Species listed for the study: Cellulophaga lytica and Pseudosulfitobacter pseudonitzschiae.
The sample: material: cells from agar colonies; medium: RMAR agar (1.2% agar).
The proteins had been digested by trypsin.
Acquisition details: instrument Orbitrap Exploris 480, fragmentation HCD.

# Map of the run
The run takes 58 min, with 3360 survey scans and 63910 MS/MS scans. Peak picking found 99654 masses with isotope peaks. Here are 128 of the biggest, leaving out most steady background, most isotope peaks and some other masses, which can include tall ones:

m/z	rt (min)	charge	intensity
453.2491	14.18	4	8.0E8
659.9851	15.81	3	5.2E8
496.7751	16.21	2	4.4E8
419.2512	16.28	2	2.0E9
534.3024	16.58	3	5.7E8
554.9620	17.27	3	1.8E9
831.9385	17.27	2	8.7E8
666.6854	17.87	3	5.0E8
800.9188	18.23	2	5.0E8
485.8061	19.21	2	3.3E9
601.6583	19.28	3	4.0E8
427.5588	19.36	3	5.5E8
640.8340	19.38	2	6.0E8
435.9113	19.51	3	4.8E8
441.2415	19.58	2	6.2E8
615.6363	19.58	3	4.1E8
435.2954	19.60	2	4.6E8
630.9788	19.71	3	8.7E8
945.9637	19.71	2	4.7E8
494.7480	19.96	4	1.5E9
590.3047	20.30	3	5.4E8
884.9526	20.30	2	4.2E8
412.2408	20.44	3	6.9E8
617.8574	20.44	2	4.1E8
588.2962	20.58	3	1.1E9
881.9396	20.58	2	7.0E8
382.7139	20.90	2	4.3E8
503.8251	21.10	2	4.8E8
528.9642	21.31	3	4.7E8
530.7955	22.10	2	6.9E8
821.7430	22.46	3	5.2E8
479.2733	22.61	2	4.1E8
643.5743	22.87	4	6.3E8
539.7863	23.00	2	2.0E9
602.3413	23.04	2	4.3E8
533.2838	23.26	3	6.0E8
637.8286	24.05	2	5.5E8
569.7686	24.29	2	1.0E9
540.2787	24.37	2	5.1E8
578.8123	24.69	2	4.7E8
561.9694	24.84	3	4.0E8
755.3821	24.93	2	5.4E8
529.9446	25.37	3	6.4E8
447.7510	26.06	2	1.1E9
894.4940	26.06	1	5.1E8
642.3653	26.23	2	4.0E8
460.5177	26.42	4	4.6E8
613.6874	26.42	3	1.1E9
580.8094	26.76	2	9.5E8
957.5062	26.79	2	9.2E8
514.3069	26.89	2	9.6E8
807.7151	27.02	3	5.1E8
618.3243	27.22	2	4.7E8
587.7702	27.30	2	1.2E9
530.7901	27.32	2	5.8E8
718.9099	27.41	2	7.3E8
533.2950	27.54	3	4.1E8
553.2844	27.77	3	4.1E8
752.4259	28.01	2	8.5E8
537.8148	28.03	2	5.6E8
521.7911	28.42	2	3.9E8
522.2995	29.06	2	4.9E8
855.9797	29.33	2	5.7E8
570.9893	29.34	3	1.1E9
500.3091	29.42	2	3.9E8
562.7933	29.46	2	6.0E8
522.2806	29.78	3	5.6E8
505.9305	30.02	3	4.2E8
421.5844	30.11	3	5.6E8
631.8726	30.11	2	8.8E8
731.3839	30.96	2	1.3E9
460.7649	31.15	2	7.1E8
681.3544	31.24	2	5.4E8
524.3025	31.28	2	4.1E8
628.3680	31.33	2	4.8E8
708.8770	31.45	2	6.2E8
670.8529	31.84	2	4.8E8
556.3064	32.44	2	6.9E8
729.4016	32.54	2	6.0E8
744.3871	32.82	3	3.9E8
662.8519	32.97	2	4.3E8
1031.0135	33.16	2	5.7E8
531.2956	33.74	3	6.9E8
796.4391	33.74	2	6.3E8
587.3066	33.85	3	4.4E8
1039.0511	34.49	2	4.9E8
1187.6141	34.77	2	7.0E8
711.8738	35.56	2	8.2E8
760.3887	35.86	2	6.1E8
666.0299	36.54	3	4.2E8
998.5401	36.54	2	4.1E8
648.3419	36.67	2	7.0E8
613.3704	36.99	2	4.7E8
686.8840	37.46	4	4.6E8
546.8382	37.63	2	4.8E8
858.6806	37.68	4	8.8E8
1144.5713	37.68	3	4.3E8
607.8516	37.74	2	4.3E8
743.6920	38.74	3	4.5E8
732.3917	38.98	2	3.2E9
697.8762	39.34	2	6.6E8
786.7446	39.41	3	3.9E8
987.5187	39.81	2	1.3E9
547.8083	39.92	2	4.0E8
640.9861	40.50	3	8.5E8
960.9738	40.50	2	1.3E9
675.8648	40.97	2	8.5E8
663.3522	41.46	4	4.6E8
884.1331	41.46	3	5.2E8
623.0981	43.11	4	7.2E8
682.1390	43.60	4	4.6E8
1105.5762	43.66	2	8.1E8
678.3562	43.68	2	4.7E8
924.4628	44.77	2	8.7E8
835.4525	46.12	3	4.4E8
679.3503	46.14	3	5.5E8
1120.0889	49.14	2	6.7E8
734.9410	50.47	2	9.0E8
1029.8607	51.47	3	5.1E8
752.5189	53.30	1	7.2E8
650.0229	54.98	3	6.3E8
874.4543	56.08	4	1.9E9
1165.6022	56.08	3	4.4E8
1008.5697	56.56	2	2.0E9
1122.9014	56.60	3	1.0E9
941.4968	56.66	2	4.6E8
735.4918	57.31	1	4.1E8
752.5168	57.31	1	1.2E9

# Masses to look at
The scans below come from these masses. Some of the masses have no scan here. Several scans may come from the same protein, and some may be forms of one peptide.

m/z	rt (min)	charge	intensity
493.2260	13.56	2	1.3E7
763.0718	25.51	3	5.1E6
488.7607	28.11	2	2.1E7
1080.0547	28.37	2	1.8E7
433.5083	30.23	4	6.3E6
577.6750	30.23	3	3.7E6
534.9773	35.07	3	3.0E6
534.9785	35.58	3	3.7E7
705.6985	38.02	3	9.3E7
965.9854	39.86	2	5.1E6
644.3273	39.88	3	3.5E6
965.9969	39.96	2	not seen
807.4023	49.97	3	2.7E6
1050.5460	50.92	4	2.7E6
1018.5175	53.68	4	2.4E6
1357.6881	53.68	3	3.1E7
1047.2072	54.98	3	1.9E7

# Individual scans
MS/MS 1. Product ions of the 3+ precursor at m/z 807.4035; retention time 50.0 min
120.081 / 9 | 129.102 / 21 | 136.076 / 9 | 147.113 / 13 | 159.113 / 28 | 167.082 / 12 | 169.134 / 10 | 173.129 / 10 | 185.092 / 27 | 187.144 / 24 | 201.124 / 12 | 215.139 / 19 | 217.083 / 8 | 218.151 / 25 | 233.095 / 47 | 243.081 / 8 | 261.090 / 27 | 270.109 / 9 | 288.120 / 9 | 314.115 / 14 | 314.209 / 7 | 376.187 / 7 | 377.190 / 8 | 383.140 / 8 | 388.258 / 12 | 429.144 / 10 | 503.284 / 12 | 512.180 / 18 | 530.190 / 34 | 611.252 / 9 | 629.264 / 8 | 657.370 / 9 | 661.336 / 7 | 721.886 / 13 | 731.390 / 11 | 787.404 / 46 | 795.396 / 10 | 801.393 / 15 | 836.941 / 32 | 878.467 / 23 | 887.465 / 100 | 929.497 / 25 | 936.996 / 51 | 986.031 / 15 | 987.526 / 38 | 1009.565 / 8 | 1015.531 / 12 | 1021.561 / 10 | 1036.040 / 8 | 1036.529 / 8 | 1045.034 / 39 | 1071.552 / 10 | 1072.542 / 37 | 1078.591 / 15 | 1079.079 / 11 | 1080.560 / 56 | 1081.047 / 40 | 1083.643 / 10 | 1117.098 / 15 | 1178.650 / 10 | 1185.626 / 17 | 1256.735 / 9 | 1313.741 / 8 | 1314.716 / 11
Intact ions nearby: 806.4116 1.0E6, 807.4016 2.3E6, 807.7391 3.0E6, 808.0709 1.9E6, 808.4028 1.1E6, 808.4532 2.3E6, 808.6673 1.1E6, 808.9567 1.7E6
Top hit: EMADTVTVMEKIGHFLDDAVAK
Conf.: almost certain, 99%
Also possible: none found
Explained peaks:
ion	m/z
y1 +K	147.113
y2 +A	218.151
y3++ +V	159.113
y4 +A	388.258
y5 +D	503.284
y7 +LD	731.390
y8 +F	878.467
y9 +H	1015.531
y10 +G	1072.542
y11 +I	1185.626
y12 +K	1313.741
y12++	657.370
y13++ +E	721.886
y14++ +M	787.404
y15++ +V	836.941
y16++ +T	887.465
y17++ +V	936.996
y18++ +T	987.526
y19++ +D	1045.034
y20++ +A	1080.560
b2 +EM	261.090
y1-H2O	129.102
y2-NH3	201.124
y19-H2O++	1036.040
y19-NH3++	1036.529
y20-H2O++	1071.552
b2-H2O	243.081
b3-H2O	314.115
b4-H2O	429.144
b5-H2O	530.190
b6-H2O	629.264
a2	233.095
parent-H2O+++	801.393
internal-DT	217.083
internal-ADT-H2O	270.109
internal-ADT	288.120
internal-FLD	376.187
Imm-F	120.081

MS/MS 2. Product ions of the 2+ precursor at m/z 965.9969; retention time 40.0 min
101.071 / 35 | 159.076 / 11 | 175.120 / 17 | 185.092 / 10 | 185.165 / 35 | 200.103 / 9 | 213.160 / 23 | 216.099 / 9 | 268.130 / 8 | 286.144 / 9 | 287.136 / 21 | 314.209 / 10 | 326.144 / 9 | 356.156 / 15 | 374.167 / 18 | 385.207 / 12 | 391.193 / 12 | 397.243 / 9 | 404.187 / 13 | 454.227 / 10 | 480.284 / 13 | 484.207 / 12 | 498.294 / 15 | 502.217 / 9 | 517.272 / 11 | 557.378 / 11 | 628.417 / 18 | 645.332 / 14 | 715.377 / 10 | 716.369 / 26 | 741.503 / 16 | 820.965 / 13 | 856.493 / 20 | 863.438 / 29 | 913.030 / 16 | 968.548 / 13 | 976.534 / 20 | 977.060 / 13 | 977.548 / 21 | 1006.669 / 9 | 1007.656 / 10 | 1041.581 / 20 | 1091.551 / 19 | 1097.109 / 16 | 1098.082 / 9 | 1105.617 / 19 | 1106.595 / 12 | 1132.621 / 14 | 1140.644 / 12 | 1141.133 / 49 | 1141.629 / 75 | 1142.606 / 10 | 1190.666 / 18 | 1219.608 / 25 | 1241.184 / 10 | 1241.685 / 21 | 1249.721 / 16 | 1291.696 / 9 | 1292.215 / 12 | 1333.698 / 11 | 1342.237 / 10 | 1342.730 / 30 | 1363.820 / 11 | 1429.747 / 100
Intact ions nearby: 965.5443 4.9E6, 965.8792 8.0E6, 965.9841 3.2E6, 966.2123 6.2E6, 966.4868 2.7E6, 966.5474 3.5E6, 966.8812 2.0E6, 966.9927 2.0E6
Top hit: SAQSQPIQDIFAQINDR
Conf.: highly likely, 90%
Also possible: none found
Explained peaks:
ion	m/z
y1 +R	175.120
y3 +ND	404.187
y4 +I	517.272
y5 +Q	645.332
y6 +A	716.369
y7 +F	863.438
y9 +DI	1091.551
y10 +Q	1219.608
y12 +PI	1429.747
y12++	715.377
b2 +SA	159.076
b3 +Q	287.136
b4 +S	374.167
b4-H2O	356.156
internal-PIQD	454.227
Imm-Q	101.071

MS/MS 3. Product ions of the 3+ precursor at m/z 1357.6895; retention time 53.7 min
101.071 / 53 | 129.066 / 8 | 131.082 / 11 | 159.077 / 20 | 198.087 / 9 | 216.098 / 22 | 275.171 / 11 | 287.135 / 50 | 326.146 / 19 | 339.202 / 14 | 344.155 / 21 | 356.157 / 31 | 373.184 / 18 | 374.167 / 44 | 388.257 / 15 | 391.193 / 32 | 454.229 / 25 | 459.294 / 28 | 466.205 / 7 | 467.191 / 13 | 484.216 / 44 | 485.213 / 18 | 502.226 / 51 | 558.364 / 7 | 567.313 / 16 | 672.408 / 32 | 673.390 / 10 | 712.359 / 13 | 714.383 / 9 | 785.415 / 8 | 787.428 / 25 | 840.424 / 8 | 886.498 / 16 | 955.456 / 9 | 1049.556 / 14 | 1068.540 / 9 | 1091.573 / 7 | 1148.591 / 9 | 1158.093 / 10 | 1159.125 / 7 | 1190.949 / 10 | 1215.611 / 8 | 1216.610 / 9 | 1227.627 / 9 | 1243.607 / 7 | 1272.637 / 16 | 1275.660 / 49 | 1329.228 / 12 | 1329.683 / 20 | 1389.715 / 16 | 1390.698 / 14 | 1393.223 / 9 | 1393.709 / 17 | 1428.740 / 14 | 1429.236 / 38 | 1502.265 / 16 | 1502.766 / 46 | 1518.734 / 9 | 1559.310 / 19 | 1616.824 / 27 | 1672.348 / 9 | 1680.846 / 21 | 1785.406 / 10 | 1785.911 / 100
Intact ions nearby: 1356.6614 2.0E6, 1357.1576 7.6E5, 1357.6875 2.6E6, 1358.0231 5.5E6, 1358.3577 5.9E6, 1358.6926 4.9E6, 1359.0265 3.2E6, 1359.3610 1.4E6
Against scan 2, the neutral mass is about 2140.07 Da heavier. Recurring here: that scan's b2, b3 and b4. Shifted by that mass, divided by the ion's charge: scan 2's y12++ to 1785.406 (y31++ here).
Top hit: SAQSQPIQDIFAQINDRINTALQENPEYVDNVALQK
Conf.: almost certain, 99%
Also possible: none found
Explained peaks:
ion	m/z
y2 +QK	275.171
y3 +L	388.257
y4 +A	459.294
y5 +V	558.364
y6 +N	672.408
y7 +D	787.428
y8 +V	886.498
y9 +Y	1049.556
y11 +PE	1275.660
y12 +N	1389.715
y13 +E	1518.734
y20++	1158.093
y22++ +ND	1272.637
y24++ +QI	1393.223
y25++ +A	1428.740
y26++ +F	1502.265
y31++	1785.406
b2 +SA	159.077
b3 +Q	287.135
b4 +S	374.167
b5 +Q	502.226
b7 +PI	712.359
b8 +Q	840.424
b9 +D	955.456
b10 +I	1068.540
b11 +F	1215.611
b4-H2O	356.157
b5-H2O	484.216
b27-H2O++	1502.766
a2	131.082
internal-QS-H2O	198.087
internal-QS	216.098
internal-QSQ-H2O	326.146
internal-QPI	339.202
internal-QSQ	344.155
internal-PIQD	454.229
internal-PIQDI	567.313
internal-PIQDIF	714.383
Imm-Q	101.071
b11 M+1	1216.610
y25++ M+1	1429.236

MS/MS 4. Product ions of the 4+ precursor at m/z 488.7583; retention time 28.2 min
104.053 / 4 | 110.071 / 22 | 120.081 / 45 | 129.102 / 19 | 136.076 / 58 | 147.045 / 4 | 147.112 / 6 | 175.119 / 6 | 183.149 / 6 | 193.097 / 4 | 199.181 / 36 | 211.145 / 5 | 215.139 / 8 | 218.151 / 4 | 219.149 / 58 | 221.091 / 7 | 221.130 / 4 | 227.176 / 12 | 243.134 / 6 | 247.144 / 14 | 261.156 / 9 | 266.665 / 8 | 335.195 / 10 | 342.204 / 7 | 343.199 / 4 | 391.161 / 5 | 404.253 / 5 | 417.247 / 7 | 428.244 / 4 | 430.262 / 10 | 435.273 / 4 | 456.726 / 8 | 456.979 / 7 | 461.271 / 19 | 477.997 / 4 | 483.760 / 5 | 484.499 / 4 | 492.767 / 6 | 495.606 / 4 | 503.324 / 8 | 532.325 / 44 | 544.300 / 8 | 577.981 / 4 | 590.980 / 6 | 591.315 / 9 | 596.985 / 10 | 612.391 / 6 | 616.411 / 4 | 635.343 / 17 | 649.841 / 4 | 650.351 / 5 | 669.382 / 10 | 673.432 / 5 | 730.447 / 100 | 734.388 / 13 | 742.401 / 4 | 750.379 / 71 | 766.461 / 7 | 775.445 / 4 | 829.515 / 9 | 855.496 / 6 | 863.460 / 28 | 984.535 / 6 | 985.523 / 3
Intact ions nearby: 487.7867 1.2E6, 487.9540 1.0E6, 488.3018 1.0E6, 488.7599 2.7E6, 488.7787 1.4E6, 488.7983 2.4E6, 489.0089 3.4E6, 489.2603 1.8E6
Top hit: YGTFGKNSIESVHPFLR
Conf.: almost certain, 99%
Also possible: none found
Explained peaks:
ion	m/z
y1 +R	175.119
y3 +FL	435.273
y4 +P	532.325
y4++	266.665
y5 +H	669.382
y5++	335.195
y7 +SV	855.496
y7++	428.244
y8 +E	984.535
y8++	492.767
y11++ +NSI	649.841
y13++ +GK	742.401
y14+++ +F	544.300
y15+++ +T	577.981
y16+++ +G	596.985
b2 +YG	221.091
y8-H2O++	483.760
b14-H2O++	750.379
a2	193.097
parent-NH3++++	484.499
internal-IE-CO	215.139
internal-IE	243.134
Imm-H	110.071
Imm-F	120.081
Imm-Y	136.076

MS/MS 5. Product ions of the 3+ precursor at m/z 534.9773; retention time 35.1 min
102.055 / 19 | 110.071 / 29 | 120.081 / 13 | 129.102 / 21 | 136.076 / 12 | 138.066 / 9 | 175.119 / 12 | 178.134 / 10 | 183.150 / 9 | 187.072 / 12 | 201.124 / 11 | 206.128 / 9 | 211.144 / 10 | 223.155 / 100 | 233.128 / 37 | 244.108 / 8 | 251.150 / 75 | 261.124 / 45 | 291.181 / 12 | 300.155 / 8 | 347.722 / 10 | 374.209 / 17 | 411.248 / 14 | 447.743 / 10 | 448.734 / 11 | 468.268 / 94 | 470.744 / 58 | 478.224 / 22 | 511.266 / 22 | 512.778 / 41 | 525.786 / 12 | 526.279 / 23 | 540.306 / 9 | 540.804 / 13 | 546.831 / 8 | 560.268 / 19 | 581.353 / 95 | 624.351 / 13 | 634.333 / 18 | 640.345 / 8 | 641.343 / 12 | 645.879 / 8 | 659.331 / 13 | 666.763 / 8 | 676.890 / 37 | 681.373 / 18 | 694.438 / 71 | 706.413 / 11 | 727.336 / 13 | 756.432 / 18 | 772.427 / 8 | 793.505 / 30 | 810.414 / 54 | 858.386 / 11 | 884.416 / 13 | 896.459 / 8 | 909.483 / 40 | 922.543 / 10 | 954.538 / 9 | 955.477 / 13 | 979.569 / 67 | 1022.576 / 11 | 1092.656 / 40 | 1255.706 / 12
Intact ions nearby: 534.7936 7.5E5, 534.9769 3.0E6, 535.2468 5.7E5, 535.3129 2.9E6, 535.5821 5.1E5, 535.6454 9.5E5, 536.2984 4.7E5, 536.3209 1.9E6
Top hit: HIPYIGEVLLGHVR
Conf.: almost certain, 99%
Also possible: none found
Explained peaks:
ion	m/z
y1 +R	175.119
y3 +HV	411.248
y3++	206.128
y4 +G	468.268
y5 +L	581.353
y5++	291.181
y6 +L	694.438
y6++	347.722
y7 +V	793.505
y8 +E	922.543
y9 +G	979.569
y10 +I	1092.656
y10++	546.831
y11 +Y	1255.706
y12++ +P	676.890
b2 +HI	251.150
b4 +PY	511.266
b5 +I	624.351
b6 +G	681.373
b7 +E	810.414
b8 +V	909.483
b9 +L	1022.576
a2	223.155
internal-IP-CO	183.150
internal-GE	187.072
internal-IP	211.144
internal-PY-CO	233.128
internal-PY	261.124
internal-IGE	300.155
internal-IPY	374.209
internal-PYIGE	560.268
Imm-E	102.055
Imm-H	110.071
Imm-Y	136.076

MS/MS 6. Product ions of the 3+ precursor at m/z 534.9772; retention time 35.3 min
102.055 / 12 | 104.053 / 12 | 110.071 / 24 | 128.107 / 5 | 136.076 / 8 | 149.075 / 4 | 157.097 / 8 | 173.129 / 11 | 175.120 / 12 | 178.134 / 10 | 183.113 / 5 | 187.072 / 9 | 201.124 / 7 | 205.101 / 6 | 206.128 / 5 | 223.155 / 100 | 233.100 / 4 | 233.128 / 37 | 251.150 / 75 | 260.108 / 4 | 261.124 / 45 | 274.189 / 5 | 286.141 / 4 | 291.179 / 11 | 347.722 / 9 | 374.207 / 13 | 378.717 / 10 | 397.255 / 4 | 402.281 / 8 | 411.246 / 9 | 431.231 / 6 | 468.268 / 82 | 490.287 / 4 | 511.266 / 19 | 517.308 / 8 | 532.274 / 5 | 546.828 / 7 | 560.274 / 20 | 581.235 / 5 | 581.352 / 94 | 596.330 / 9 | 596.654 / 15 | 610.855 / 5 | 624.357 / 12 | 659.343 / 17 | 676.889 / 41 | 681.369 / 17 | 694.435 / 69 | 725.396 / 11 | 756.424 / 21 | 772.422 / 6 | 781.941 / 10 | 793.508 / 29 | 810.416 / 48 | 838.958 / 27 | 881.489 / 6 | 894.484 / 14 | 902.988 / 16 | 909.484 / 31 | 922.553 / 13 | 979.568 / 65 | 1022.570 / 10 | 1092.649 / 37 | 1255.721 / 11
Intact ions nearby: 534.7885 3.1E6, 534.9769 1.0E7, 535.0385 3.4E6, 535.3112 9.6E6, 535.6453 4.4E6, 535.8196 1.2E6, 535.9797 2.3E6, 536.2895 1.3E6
Same precursor as scan 5 and at about the same time. The peaks in common include that scan's y6++, y7, y8, y9, y10, y10++, y11 and y12++.
Top hit: HIPYIGEVLLGHVR
Conf.: almost certain, 99%
Also possible: none found
Explained peaks:
ion	m/z
y1 +R	175.120
y2 +V	274.189
y3 +H	411.246
y3++	206.128
y4 +G	468.268
y5 +L	581.352
y5++	291.179
y6 +L	694.435
y6++	347.722
y7 +V	793.508
y7++	397.255
y8 +E	922.553
y9 +G	979.568
y9++	490.287
y10 +I	1092.649
y10++	546.828
y11 +Y	1255.721
y12++ +P	676.889
b2 +HI	251.150
b4 +PY	511.266
b5 +I	624.357
b6 +G	681.369
b7 +E	810.416
b8 +V	909.484
b9 +L	1022.570
a2	223.155
a8	881.489
internal-GE	187.072
internal-PY-CO	233.128
internal-PY	261.124
internal-GEV	286.141
internal-IPY	374.207
internal-PYIG	431.231
internal-PYIGE	560.274
internal-PYIGEV	659.343
Imm-E	102.055
Imm-H	110.071
Imm-Y	136.076

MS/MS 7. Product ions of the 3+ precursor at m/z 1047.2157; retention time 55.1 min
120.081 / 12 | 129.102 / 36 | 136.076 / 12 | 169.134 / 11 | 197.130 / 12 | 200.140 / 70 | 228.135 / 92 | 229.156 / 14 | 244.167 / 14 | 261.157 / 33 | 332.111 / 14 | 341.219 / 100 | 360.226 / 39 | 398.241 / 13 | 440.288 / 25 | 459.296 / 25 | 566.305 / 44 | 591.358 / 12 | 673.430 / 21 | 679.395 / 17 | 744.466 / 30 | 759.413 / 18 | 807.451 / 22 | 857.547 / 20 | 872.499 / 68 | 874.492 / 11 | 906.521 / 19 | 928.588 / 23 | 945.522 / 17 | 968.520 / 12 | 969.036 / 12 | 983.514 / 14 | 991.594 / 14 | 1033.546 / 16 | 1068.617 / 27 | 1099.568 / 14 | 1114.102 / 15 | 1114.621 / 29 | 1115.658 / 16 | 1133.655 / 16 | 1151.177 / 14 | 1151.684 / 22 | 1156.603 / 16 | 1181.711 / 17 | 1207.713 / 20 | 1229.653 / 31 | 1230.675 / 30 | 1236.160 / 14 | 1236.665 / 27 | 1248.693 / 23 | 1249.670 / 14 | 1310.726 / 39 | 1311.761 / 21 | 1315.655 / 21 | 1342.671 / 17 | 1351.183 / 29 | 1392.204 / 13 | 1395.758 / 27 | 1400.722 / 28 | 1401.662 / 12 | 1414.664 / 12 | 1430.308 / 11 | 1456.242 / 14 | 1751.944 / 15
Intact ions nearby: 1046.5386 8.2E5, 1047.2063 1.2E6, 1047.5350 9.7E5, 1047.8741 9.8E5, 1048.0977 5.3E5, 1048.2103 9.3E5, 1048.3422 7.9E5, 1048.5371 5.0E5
Top hit: NLIVAGNFNMTNVNELFDNLVQIGQHPK
Conf.: highly likely, 90%
Also possible: none found
Explained peaks:
ion	m/z
y2 +PK	244.167
y5 +GQH	566.305
y6 +I	679.395
y7 +Q	807.451
y8 +V	906.521
y10 +NL	1133.655
y11 +D	1248.693
y12 +F	1395.758
y15 +NEL	1751.944
y18++ +TNV	1033.546
b2 +NL	228.135
b3 +I	341.219
b4 +V	440.288
y1-H2O	129.102
y11-H2O	1230.675
a2	200.140
internal-VQIG	398.241
Imm-F	120.081

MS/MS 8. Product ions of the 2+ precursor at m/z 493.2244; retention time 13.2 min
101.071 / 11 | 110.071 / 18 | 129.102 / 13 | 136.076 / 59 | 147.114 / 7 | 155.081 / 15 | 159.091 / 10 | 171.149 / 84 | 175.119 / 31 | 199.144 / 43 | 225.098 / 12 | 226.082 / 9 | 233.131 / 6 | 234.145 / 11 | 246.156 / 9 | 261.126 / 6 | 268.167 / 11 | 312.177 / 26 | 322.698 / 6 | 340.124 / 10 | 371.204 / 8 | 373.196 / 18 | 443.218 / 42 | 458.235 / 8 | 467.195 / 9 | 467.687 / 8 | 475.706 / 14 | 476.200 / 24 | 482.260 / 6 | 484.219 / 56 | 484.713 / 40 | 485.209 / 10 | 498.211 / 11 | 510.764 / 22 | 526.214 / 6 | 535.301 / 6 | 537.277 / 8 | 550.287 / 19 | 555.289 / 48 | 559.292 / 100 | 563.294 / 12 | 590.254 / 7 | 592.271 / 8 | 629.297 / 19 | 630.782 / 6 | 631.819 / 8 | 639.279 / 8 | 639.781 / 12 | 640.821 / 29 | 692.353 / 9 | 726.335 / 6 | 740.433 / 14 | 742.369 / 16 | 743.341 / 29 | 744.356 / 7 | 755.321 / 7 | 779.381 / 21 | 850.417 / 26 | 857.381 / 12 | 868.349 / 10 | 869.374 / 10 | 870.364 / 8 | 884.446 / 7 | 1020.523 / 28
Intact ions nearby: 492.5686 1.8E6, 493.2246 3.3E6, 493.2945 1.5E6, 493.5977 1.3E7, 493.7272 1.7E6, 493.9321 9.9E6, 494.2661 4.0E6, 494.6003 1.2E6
Top hit: QNNWMHR
Conf.: almost certain, 99%
Also possible: none found
Explained peaks:
ion	m/z
y1 +R	175.119
y2 +H	312.177
y3 +M	443.218
y4 +W	629.297
y5 +N	743.341
y6 +N	857.381
b2-H2O	225.098
b2-NH3	226.082
b3-NH3	340.124
a1	101.071
parent-H2O++	484.219
parent-NH3++	484.713
Imm-H	110.071
Imm-W	159.091

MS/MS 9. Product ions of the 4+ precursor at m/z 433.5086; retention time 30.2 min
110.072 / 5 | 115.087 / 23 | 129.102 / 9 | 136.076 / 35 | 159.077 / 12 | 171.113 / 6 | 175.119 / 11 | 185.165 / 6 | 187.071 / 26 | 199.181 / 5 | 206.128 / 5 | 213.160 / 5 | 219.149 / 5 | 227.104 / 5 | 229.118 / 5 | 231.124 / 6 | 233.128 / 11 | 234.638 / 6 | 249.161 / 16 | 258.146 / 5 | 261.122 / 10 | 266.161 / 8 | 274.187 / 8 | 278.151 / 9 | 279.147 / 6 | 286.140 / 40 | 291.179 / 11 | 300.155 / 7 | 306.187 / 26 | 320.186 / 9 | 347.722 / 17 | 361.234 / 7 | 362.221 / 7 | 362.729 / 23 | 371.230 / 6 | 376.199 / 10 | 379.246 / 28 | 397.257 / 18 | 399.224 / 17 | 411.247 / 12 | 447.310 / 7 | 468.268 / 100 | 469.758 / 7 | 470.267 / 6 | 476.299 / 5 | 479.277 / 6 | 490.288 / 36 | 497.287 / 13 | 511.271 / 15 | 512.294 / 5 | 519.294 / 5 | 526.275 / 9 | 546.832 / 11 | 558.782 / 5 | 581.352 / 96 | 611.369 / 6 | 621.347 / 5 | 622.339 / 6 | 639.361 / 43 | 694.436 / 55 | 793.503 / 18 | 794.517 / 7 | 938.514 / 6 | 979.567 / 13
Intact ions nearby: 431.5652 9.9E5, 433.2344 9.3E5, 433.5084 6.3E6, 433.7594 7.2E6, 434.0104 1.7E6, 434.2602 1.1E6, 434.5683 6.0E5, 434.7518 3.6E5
Compared with scan 5, the neutral mass is about 128.10 Da heavier. The peaks in common include scan 5's y4, y5, y5++, y6, y6++, y7, y9 and y10++. Shifted by that mass: scan 5's b2 to 379.246 (b3 here), b4 to 639.361 (b5 here), b7 to 938.514 (b8 here).
Top hit: KHIPYIGEVLLGHVR
Conf.: almost certain, 99%
Also possible: none found
Explained peaks:
ion	m/z
y1 +R	175.119
y2 +V	274.187
y3 +H	411.247
y3++	206.128
y4 +G	468.268
y4++	234.638
y5 +L	581.352
y5++	291.179
y6 +L	694.436
y6++	347.722
y7 +V	793.503
y7++	397.257
y9 +GE	979.567
y9++	490.288
y10++ +I	546.832
b2 +KH	266.161
b3 +I	379.246
b4 +P	476.299
b5 +Y	639.361
b5++	320.186
b8 +IGE	938.514
b8++	469.758
b9++ +V	519.294
b3-H2O	361.234
b3-NH3	362.221
b5-H2O	621.347
b5-NH3	622.339
a5	611.369
internal-GE-CO	159.077
internal-IG	171.113
internal-VL-CO	185.165
internal-GE	187.071
internal-VL	213.160
internal-EV	229.118
internal-PY-CO	233.128
internal-PY	261.122
internal-GEV	286.140
internal-IGE	300.155
internal-IGEV	399.224
Imm-H	110.072
Imm-Y	136.076

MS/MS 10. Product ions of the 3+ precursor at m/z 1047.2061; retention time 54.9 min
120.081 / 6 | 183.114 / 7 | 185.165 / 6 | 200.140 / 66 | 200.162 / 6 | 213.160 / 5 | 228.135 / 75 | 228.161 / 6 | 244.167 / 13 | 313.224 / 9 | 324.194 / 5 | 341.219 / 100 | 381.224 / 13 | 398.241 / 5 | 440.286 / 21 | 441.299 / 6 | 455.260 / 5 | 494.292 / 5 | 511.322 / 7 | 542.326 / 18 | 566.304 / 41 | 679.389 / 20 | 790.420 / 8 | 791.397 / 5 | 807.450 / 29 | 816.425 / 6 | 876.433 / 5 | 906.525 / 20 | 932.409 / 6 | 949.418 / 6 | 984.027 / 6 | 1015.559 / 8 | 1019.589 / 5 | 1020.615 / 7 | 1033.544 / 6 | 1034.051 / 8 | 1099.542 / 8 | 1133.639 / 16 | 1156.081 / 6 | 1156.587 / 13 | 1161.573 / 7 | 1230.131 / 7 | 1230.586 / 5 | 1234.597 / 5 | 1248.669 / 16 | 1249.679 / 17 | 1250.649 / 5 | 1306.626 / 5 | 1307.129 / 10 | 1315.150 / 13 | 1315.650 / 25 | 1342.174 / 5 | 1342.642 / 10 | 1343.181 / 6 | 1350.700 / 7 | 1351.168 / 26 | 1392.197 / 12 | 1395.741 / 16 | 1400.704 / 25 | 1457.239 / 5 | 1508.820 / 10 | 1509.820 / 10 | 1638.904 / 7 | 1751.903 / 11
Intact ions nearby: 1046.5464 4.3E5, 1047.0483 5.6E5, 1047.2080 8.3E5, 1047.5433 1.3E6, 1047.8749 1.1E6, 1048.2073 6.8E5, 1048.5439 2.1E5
The same precursor as scan 7 and at about the same time. Shared peaks include that scan's y5, y6, y7, y8, y10, y11, y12 and y18++.
Top hit: NLIVAGNFNMTNVNELFDNLVQIGQHPK
Conf.: almost certain, 99%
Also possible: none found
Explained peaks:
ion	m/z
y2 +PK	244.167
y3 +H	381.224
y5 +GQ	566.304
y6 +I	679.389
y7 +Q	807.450
y8 +V	906.525
y9 +L	1019.589
y10 +N	1133.639
y11 +D	1248.669
y12 +F	1395.741
y13 +L	1508.820
y15 +NE	1751.903
y18++ +TNV	1033.544
y20++ +NM	1156.081
y23++ +GNF	1315.150
b2 +NL	228.135
b3 +I	341.219
b4 +V	440.286
b5 +A	511.322
y7-NH3	790.420
y23-NH3++	1306.626
b3-NH3	324.194
b5-NH3	494.292
a2	200.140
a3	313.224
internal-IV-CO	185.165
internal-IV	213.160
internal-VQIG	398.241
internal-NLVQ	455.260
Imm-F	120.081
y18++ M+1	1034.051
y20++ M+1	1156.587
y11 M+1	1249.679
y23-NH3++ M+1	1307.129
y23++ M+1	1315.650
y13 M+1	1509.820

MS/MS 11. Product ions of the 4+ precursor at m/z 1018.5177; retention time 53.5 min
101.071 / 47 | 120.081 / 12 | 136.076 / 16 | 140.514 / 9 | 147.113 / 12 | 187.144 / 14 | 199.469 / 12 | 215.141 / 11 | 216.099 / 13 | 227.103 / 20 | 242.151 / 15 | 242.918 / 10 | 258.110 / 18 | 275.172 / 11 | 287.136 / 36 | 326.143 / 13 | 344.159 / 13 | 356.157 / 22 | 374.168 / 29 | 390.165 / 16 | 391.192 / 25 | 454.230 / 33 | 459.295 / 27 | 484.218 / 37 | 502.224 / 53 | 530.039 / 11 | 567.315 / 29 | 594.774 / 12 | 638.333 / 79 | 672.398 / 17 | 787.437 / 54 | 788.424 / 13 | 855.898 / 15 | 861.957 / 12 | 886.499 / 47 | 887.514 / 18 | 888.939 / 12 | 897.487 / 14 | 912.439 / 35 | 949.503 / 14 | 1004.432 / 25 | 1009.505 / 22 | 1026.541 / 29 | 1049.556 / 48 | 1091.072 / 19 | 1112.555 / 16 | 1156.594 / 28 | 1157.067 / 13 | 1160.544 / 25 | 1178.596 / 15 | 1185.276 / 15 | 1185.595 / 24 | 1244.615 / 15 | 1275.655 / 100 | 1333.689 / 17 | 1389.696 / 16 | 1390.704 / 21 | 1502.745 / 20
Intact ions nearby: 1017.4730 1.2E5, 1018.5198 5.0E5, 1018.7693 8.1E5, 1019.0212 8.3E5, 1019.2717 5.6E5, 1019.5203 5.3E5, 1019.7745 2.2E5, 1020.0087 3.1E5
Same neutral mass as scan 3, in a different charge state and at about the same time. Shared peaks include that scan's y2, y4, y6, y7, y8, y9, y11 and y12.
Top hit: SAQSQPIQDIFAQINDRINTALQENPEYVDNVALQK
Conf.: highly likely, 90%
Also possible: none found
Explained peaks:
ion	m/z
y1 +K	147.113
y2 +Q	275.172
y4 +AL	459.295
y6 +NV	672.398
y7 +D	787.437
y8 +V	886.499
y9 +Y	1049.556
y10 +E	1178.596
y11 +P	1275.655
y11++	638.333
y12 +N	1389.696
b3 +SAQ	287.136
b4 +S	374.168
b5 +Q	502.224
b21++	1156.594
b4-H2O	356.157
b5-H2O	484.218
b20-NH3++	1112.555
b27-H2O++	1502.745
internal-QS	216.099
internal-PE	227.103
internal-IQ	242.151
internal-QE	258.110
internal-QSQ-H2O	326.143
internal-QSQ	344.159
internal-PEY	390.165
internal-PIQD	454.230
internal-PIQDI	567.315
Imm-Q	101.071
Imm-F	120.081
Imm-Y	136.076
y12 M+1	1390.704

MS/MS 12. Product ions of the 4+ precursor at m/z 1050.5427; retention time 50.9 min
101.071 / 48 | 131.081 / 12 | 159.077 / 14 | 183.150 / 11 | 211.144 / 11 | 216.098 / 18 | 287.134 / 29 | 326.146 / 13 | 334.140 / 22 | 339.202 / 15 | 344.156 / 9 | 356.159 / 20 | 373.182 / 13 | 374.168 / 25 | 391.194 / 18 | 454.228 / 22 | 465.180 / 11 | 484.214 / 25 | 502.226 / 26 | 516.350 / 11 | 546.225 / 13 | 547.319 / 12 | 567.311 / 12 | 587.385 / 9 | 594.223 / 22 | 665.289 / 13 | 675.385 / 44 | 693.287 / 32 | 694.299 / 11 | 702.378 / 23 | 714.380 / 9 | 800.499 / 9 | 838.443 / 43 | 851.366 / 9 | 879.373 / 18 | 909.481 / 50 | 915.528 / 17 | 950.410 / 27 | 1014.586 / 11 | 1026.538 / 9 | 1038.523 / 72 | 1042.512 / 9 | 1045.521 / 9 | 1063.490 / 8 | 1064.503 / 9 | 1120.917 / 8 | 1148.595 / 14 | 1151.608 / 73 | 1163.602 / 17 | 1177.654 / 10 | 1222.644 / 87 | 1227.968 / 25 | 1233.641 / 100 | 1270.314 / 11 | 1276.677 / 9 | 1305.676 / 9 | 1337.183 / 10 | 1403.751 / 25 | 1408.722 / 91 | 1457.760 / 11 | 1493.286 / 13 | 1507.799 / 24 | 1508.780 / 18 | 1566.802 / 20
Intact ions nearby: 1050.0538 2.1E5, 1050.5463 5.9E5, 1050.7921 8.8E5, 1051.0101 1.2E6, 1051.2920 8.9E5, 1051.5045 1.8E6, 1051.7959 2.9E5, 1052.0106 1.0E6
Against scan 3, this peptide measures about 128.10 Da heavier. Shared peaks include that scan's b2, b3, b4 and b5. Shifted by that mass: that scan's y3 to 516.350 (y4 here), y4 to 587.385 (y5 here), y6 to 800.499 (y7 here), y7 to 915.528 (y8 here), y8 to 1014.586 (y9 here).
Top hit: SAQSQPIQDIFAQINDRINTALQENPEYVDNVALQKK
Conf.: highly likely, 90%
Also possible: none found
Explained peaks:
ion	m/z
y4	516.350
y5 +A	587.385
y7 +NV	800.499
y8 +D	915.528
y9 +V	1014.586
y10 +Y	1177.654
y12 +PE	1403.751
y12++	702.378
b2 +SA	159.077
b3 +Q	287.134
b4 +S	374.168
b5 +Q	502.226
b4-H2O	356.159
b5-H2O	484.214
a2	131.081
Imm-Q	101.071
Likely co-fragmented peptide: FGEMEVWALEAYGASATLR, 2+, precursor 1051.01. Ions: b3 334.140, b4 465.180, y5 547.319, b5 594.223, b6 693.287, y8 838.443, b7 879.373, y9 909.481, b8 950.410, y10 1038.523, b9 1063.490, y11 1151.608, y12 1222.644, y13 1408.722

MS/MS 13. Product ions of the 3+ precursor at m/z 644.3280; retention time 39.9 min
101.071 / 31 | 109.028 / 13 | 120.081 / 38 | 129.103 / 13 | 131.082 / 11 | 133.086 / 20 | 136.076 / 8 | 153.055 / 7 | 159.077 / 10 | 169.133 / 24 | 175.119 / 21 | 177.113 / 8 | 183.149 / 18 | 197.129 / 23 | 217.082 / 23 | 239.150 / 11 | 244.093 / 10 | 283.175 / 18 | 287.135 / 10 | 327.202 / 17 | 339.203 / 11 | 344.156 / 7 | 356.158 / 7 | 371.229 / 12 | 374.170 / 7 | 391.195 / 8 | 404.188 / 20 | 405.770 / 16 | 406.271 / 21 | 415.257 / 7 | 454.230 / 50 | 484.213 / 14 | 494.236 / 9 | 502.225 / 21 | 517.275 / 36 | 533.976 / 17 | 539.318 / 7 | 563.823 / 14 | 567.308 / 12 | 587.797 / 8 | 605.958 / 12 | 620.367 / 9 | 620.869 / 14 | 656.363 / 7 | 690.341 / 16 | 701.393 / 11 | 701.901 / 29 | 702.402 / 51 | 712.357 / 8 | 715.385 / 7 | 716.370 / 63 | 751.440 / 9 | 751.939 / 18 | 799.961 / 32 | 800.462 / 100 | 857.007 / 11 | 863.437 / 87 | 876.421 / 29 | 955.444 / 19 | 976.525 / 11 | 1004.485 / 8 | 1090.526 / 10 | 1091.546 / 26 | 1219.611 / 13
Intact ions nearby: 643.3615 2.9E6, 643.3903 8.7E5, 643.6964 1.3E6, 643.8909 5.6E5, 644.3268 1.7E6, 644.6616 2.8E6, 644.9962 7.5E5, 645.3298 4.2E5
Same neutral mass as scan 2, in a different charge state and at about the same time. The peaks in common include that scan's y1, y3, y4, y6, y7, y9, y10 and y12++.
Top hit: SAQSQPIQDIFAQINDR
Conf.: almost certain, 99%
Also possible: none found
Explained peaks:
ion	m/z
y1 +R	175.119
y3 +ND	404.188
y4 +I	517.275
y6 +AQ	716.370
y7 +F	863.437
y8 +I	976.525
y9 +D	1091.546
y10 +Q	1219.611
y12++ +PI	715.385
b2 +SA	159.077
b3 +Q	287.135
b4 +S	374.170
b5 +Q	502.225
b7 +PI	712.357
b9 +QD	955.444
b4-H2O	356.158
b5-H2O	484.213
a2	131.082
internal-QPI	339.203
internal-QSQ	344.156
internal-PIQD	454.230
Imm-Q	101.071
Imm-F	120.081

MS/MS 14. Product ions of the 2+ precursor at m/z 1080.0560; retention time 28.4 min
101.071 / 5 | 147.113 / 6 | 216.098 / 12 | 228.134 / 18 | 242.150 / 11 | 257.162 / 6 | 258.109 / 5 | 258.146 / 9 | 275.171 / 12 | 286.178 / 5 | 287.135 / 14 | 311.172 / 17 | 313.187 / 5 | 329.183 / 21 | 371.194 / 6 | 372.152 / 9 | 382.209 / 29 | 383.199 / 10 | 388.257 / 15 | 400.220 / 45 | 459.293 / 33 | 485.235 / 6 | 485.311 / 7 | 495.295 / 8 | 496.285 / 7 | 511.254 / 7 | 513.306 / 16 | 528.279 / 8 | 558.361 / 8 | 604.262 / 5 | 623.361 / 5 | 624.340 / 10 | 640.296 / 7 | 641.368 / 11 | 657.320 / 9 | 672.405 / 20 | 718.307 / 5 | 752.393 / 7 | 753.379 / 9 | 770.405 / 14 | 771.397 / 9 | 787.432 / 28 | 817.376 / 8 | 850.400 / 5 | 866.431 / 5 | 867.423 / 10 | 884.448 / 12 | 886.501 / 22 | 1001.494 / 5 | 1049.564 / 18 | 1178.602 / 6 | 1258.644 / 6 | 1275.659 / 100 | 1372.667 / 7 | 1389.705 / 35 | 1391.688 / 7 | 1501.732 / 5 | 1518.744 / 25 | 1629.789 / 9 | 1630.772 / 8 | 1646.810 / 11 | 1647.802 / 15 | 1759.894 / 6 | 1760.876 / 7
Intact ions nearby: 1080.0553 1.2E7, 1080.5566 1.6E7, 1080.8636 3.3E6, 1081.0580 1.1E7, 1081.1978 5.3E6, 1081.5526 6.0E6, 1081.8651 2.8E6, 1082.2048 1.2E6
Compared with scan 11, this peptide measures about 1911.94 Da lighter. The peaks in common include scan 11's y4, y6, y7, y8, y9, y10, y11 and y12.
Top hit: INTALQENPEYVDNVALQK
Conf.: almost certain, 99%
Also possible: none found
Explained peaks:
ion	m/z
y1 +K	147.113
y2 +Q	275.171
y3 +L	388.257
y4 +A	459.293
y5 +V	558.361
y6 +N	672.405
y7 +D	787.432
y8 +V	886.501
y9 +Y	1049.564
y10 +E	1178.602
y11 +P	1275.659
y12 +N	1389.705
y13 +E	1518.744
y14 +Q	1646.810
y15 +L	1759.894
b2 +IN	228.134
b3 +T	329.183
b4 +A	400.220
b5 +L	513.306
b6 +Q	641.368
b7 +E	770.405
b8 +N	884.448
b12	1372.667
y2-H2O	257.162
y2-NH3	258.146
y11-NH3	1258.644
y13-NH3	1501.732
y14-NH3	1629.789
b3-H2O	311.172
b4-H2O	382.209
b5-H2O	495.295
b6-NH3	624.340
b7-H2O	752.393
b7-NH3	753.379
b8-H2O	866.431
b8-NH3	867.423
a5	485.311
internal-NT	216.098
internal-LQ	242.150
internal-QE	258.109
internal-TAL	286.178
internal-NTA	287.135
internal-ALQ	313.187
internal-LQE	371.194
internal-QEN	372.152
internal-LQEN	485.235
internal-PEYVD	604.262
internal-PEYVDN	718.307
Imm-Q	101.071
y14 M+1	1647.802

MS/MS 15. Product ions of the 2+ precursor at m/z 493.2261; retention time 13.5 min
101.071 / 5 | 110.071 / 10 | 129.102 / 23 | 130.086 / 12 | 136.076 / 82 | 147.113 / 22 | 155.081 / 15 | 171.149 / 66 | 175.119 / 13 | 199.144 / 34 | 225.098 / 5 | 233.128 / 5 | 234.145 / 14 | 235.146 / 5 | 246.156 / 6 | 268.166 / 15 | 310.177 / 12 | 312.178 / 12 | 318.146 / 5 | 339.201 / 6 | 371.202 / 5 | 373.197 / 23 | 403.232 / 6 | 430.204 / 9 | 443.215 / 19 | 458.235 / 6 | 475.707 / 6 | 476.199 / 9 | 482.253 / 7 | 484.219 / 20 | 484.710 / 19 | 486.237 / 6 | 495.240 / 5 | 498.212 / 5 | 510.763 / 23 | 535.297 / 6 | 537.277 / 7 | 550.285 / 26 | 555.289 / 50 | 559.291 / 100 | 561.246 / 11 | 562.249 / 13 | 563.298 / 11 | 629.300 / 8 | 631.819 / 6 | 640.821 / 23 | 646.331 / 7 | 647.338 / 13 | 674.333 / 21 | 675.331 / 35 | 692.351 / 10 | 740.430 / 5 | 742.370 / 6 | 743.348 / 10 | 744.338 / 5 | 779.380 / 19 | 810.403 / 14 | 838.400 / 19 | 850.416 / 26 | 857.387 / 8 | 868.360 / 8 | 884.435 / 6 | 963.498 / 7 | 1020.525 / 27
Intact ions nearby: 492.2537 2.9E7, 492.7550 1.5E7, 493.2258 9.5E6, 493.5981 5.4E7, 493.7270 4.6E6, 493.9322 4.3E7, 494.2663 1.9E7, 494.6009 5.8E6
Same precursor as scan 8 and at about the same time. The peaks in common include that scan's y1, y2, y3, y4, y5 and y6.
Top hit: QNNWMHR
Conf.: highly likely, 90%
Also possible: none found
Explained peaks:
ion	m/z
y1 +R	175.119
y2 +H	312.178
y3 +M	443.215
y4 +W	629.300
y5 +N	743.348
y6 +N	857.387
b2-H2O	225.098
a1	101.071
parent-H2O++	484.219
parent-NH3++	484.710
Imm-H	110.071

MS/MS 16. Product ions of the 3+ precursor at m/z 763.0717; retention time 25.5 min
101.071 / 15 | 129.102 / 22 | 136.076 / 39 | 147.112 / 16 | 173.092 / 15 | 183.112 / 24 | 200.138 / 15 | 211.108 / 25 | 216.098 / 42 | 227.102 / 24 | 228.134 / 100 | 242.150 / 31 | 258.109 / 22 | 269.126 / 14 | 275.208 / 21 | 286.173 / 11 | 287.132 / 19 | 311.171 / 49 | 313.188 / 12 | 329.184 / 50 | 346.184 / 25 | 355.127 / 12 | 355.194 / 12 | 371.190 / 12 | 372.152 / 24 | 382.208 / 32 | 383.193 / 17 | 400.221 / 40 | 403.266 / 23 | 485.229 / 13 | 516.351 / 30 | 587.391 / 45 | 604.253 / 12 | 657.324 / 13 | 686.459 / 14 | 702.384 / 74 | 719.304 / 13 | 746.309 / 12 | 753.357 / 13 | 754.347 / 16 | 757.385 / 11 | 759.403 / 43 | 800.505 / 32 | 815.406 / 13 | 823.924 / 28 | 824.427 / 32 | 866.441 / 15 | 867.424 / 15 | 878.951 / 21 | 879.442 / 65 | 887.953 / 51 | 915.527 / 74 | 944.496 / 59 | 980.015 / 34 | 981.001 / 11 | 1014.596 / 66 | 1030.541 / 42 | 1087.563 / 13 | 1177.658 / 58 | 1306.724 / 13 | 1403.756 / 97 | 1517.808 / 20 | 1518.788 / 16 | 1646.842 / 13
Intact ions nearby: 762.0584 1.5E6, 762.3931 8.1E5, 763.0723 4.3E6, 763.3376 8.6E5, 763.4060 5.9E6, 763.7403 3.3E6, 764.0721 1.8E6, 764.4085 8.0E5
Against scan 14, the neutral mass is about 128.10 Da heavier. The peaks in common include that scan's b2, b3, b4 and y1. Moved by the same mass: scan 14's y2 to 403.266 (y3 here), y3 to 516.351 (y4 here), y4 to 587.391 (y5 here), y5 to 686.459 (y6 here), y6 to 800.505 (y7 here).
Top hit: INTALQENPEYVDNVALQKK
Conf.: almost certain, 99%
Also possible: none found
Explained peaks:
ion	m/z
y1 +K	147.112
y2 +K	275.208
y3 +Q	403.266
y4 +L	516.351
y5 +A	587.391
y6 +V	686.459
y7 +N	800.505
y8 +D	915.527
y9 +V	1014.596
y10 +Y	1177.658
y12 +PE	1403.756
y12++	702.384
y13 +N	1517.808
y13++	759.403
y14 +E	1646.842
y14++	823.924
y15++ +Q	887.953
y16++ +L	944.496
y17++ +A	980.015
y18++ +T	1030.541
y19++ +N	1087.563
b2 +IN	228.134
b3 +T	329.184
b4 +A	400.221
y1-H2O	129.102
y14-NH3++	815.406
y15-H2O++	878.951
y15-NH3++	879.442
b2-NH3	211.108
b3-H2O	311.171
b4-H2O	382.208
b4-NH3	383.193
b8-H2O	866.441
b8-NH3	867.424
a2	200.138
parent-NH3+++	757.385
internal-TA	173.092
internal-NT	216.098
internal-PE	227.102
internal-LQ	242.150
internal-QE	258.109
internal-ALQ	313.188
internal-QEN	372.152
Imm-Q	101.071
Imm-Y	136.076
y14++ M+1	824.427

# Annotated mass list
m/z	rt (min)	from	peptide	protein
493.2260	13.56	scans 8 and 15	QNNWMHR	Amidophosphoribosyltransferase (F0RGP7)
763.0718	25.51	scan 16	INTALQENPEYVDNVALQKK	Amidophosphoribosyltransferase (F0RGP7)
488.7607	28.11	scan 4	YGTFGKNSIESVHPFLR	Amidophosphoribosyltransferase (F0RGP7)
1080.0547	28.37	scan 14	INTALQENPEYVDNVALQK	Amidophosphoribosyltransferase (F0RGP7)
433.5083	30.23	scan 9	KHIPYIGEVLLGHVR	Amidophosphoribosyltransferase (F0RGP7)
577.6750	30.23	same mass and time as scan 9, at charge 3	KHIPYIGEVLLGHVR	Amidophosphoribosyltransferase (F0RGP7)
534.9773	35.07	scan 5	HIPYIGEVLLGHVR	Amidophosphoribosyltransferase (F0RGP7)
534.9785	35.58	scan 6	HIPYIGEVLLGHVR	Amidophosphoribosyltransferase (F0RGP7)
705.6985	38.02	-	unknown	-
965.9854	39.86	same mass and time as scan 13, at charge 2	SAQSQPIQDIFAQINDR	Amidophosphoribosyltransferase (F0RGP7)
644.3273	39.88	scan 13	SAQSQPIQDIFAQINDR	Amidophosphoribosyltransferase (F0RGP7)
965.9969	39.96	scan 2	SAQSQPIQDIFAQINDR	Amidophosphoribosyltransferase (F0RGP7)
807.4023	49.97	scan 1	EMADTVTVMEKIGHFLDDAVAK	Amidophosphoribosyltransferase (F0RGP7)
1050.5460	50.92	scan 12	SAQSQPIQDIFAQINDRINTALQENPEYVDNVALQKK	Amidophosphoribosyltransferase (F0RGP7)
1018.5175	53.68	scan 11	SAQSQPIQDIFAQINDRINTALQENPEYVDNVALQK	Amidophosphoribosyltransferase (F0RGP7)
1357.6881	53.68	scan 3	SAQSQPIQDIFAQINDRINTALQENPEYVDNVALQK	Amidophosphoribosyltransferase (F0RGP7)
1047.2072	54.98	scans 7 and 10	NLIVAGNFNMTNVNELFDNLVQIGQHPK	Amidophosphoribosyltransferase (F0RGP7)

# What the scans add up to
- Scans 1, 2, 3, 4, 5, 6, 7, 8, 9, 10, 11, 12, 13, 14, 15 and 16: 11 peptides of Amidophosphoribosyltransferase (Celly_1248, F0RGP7). These scans cover residues 73-197 of its 632 residues.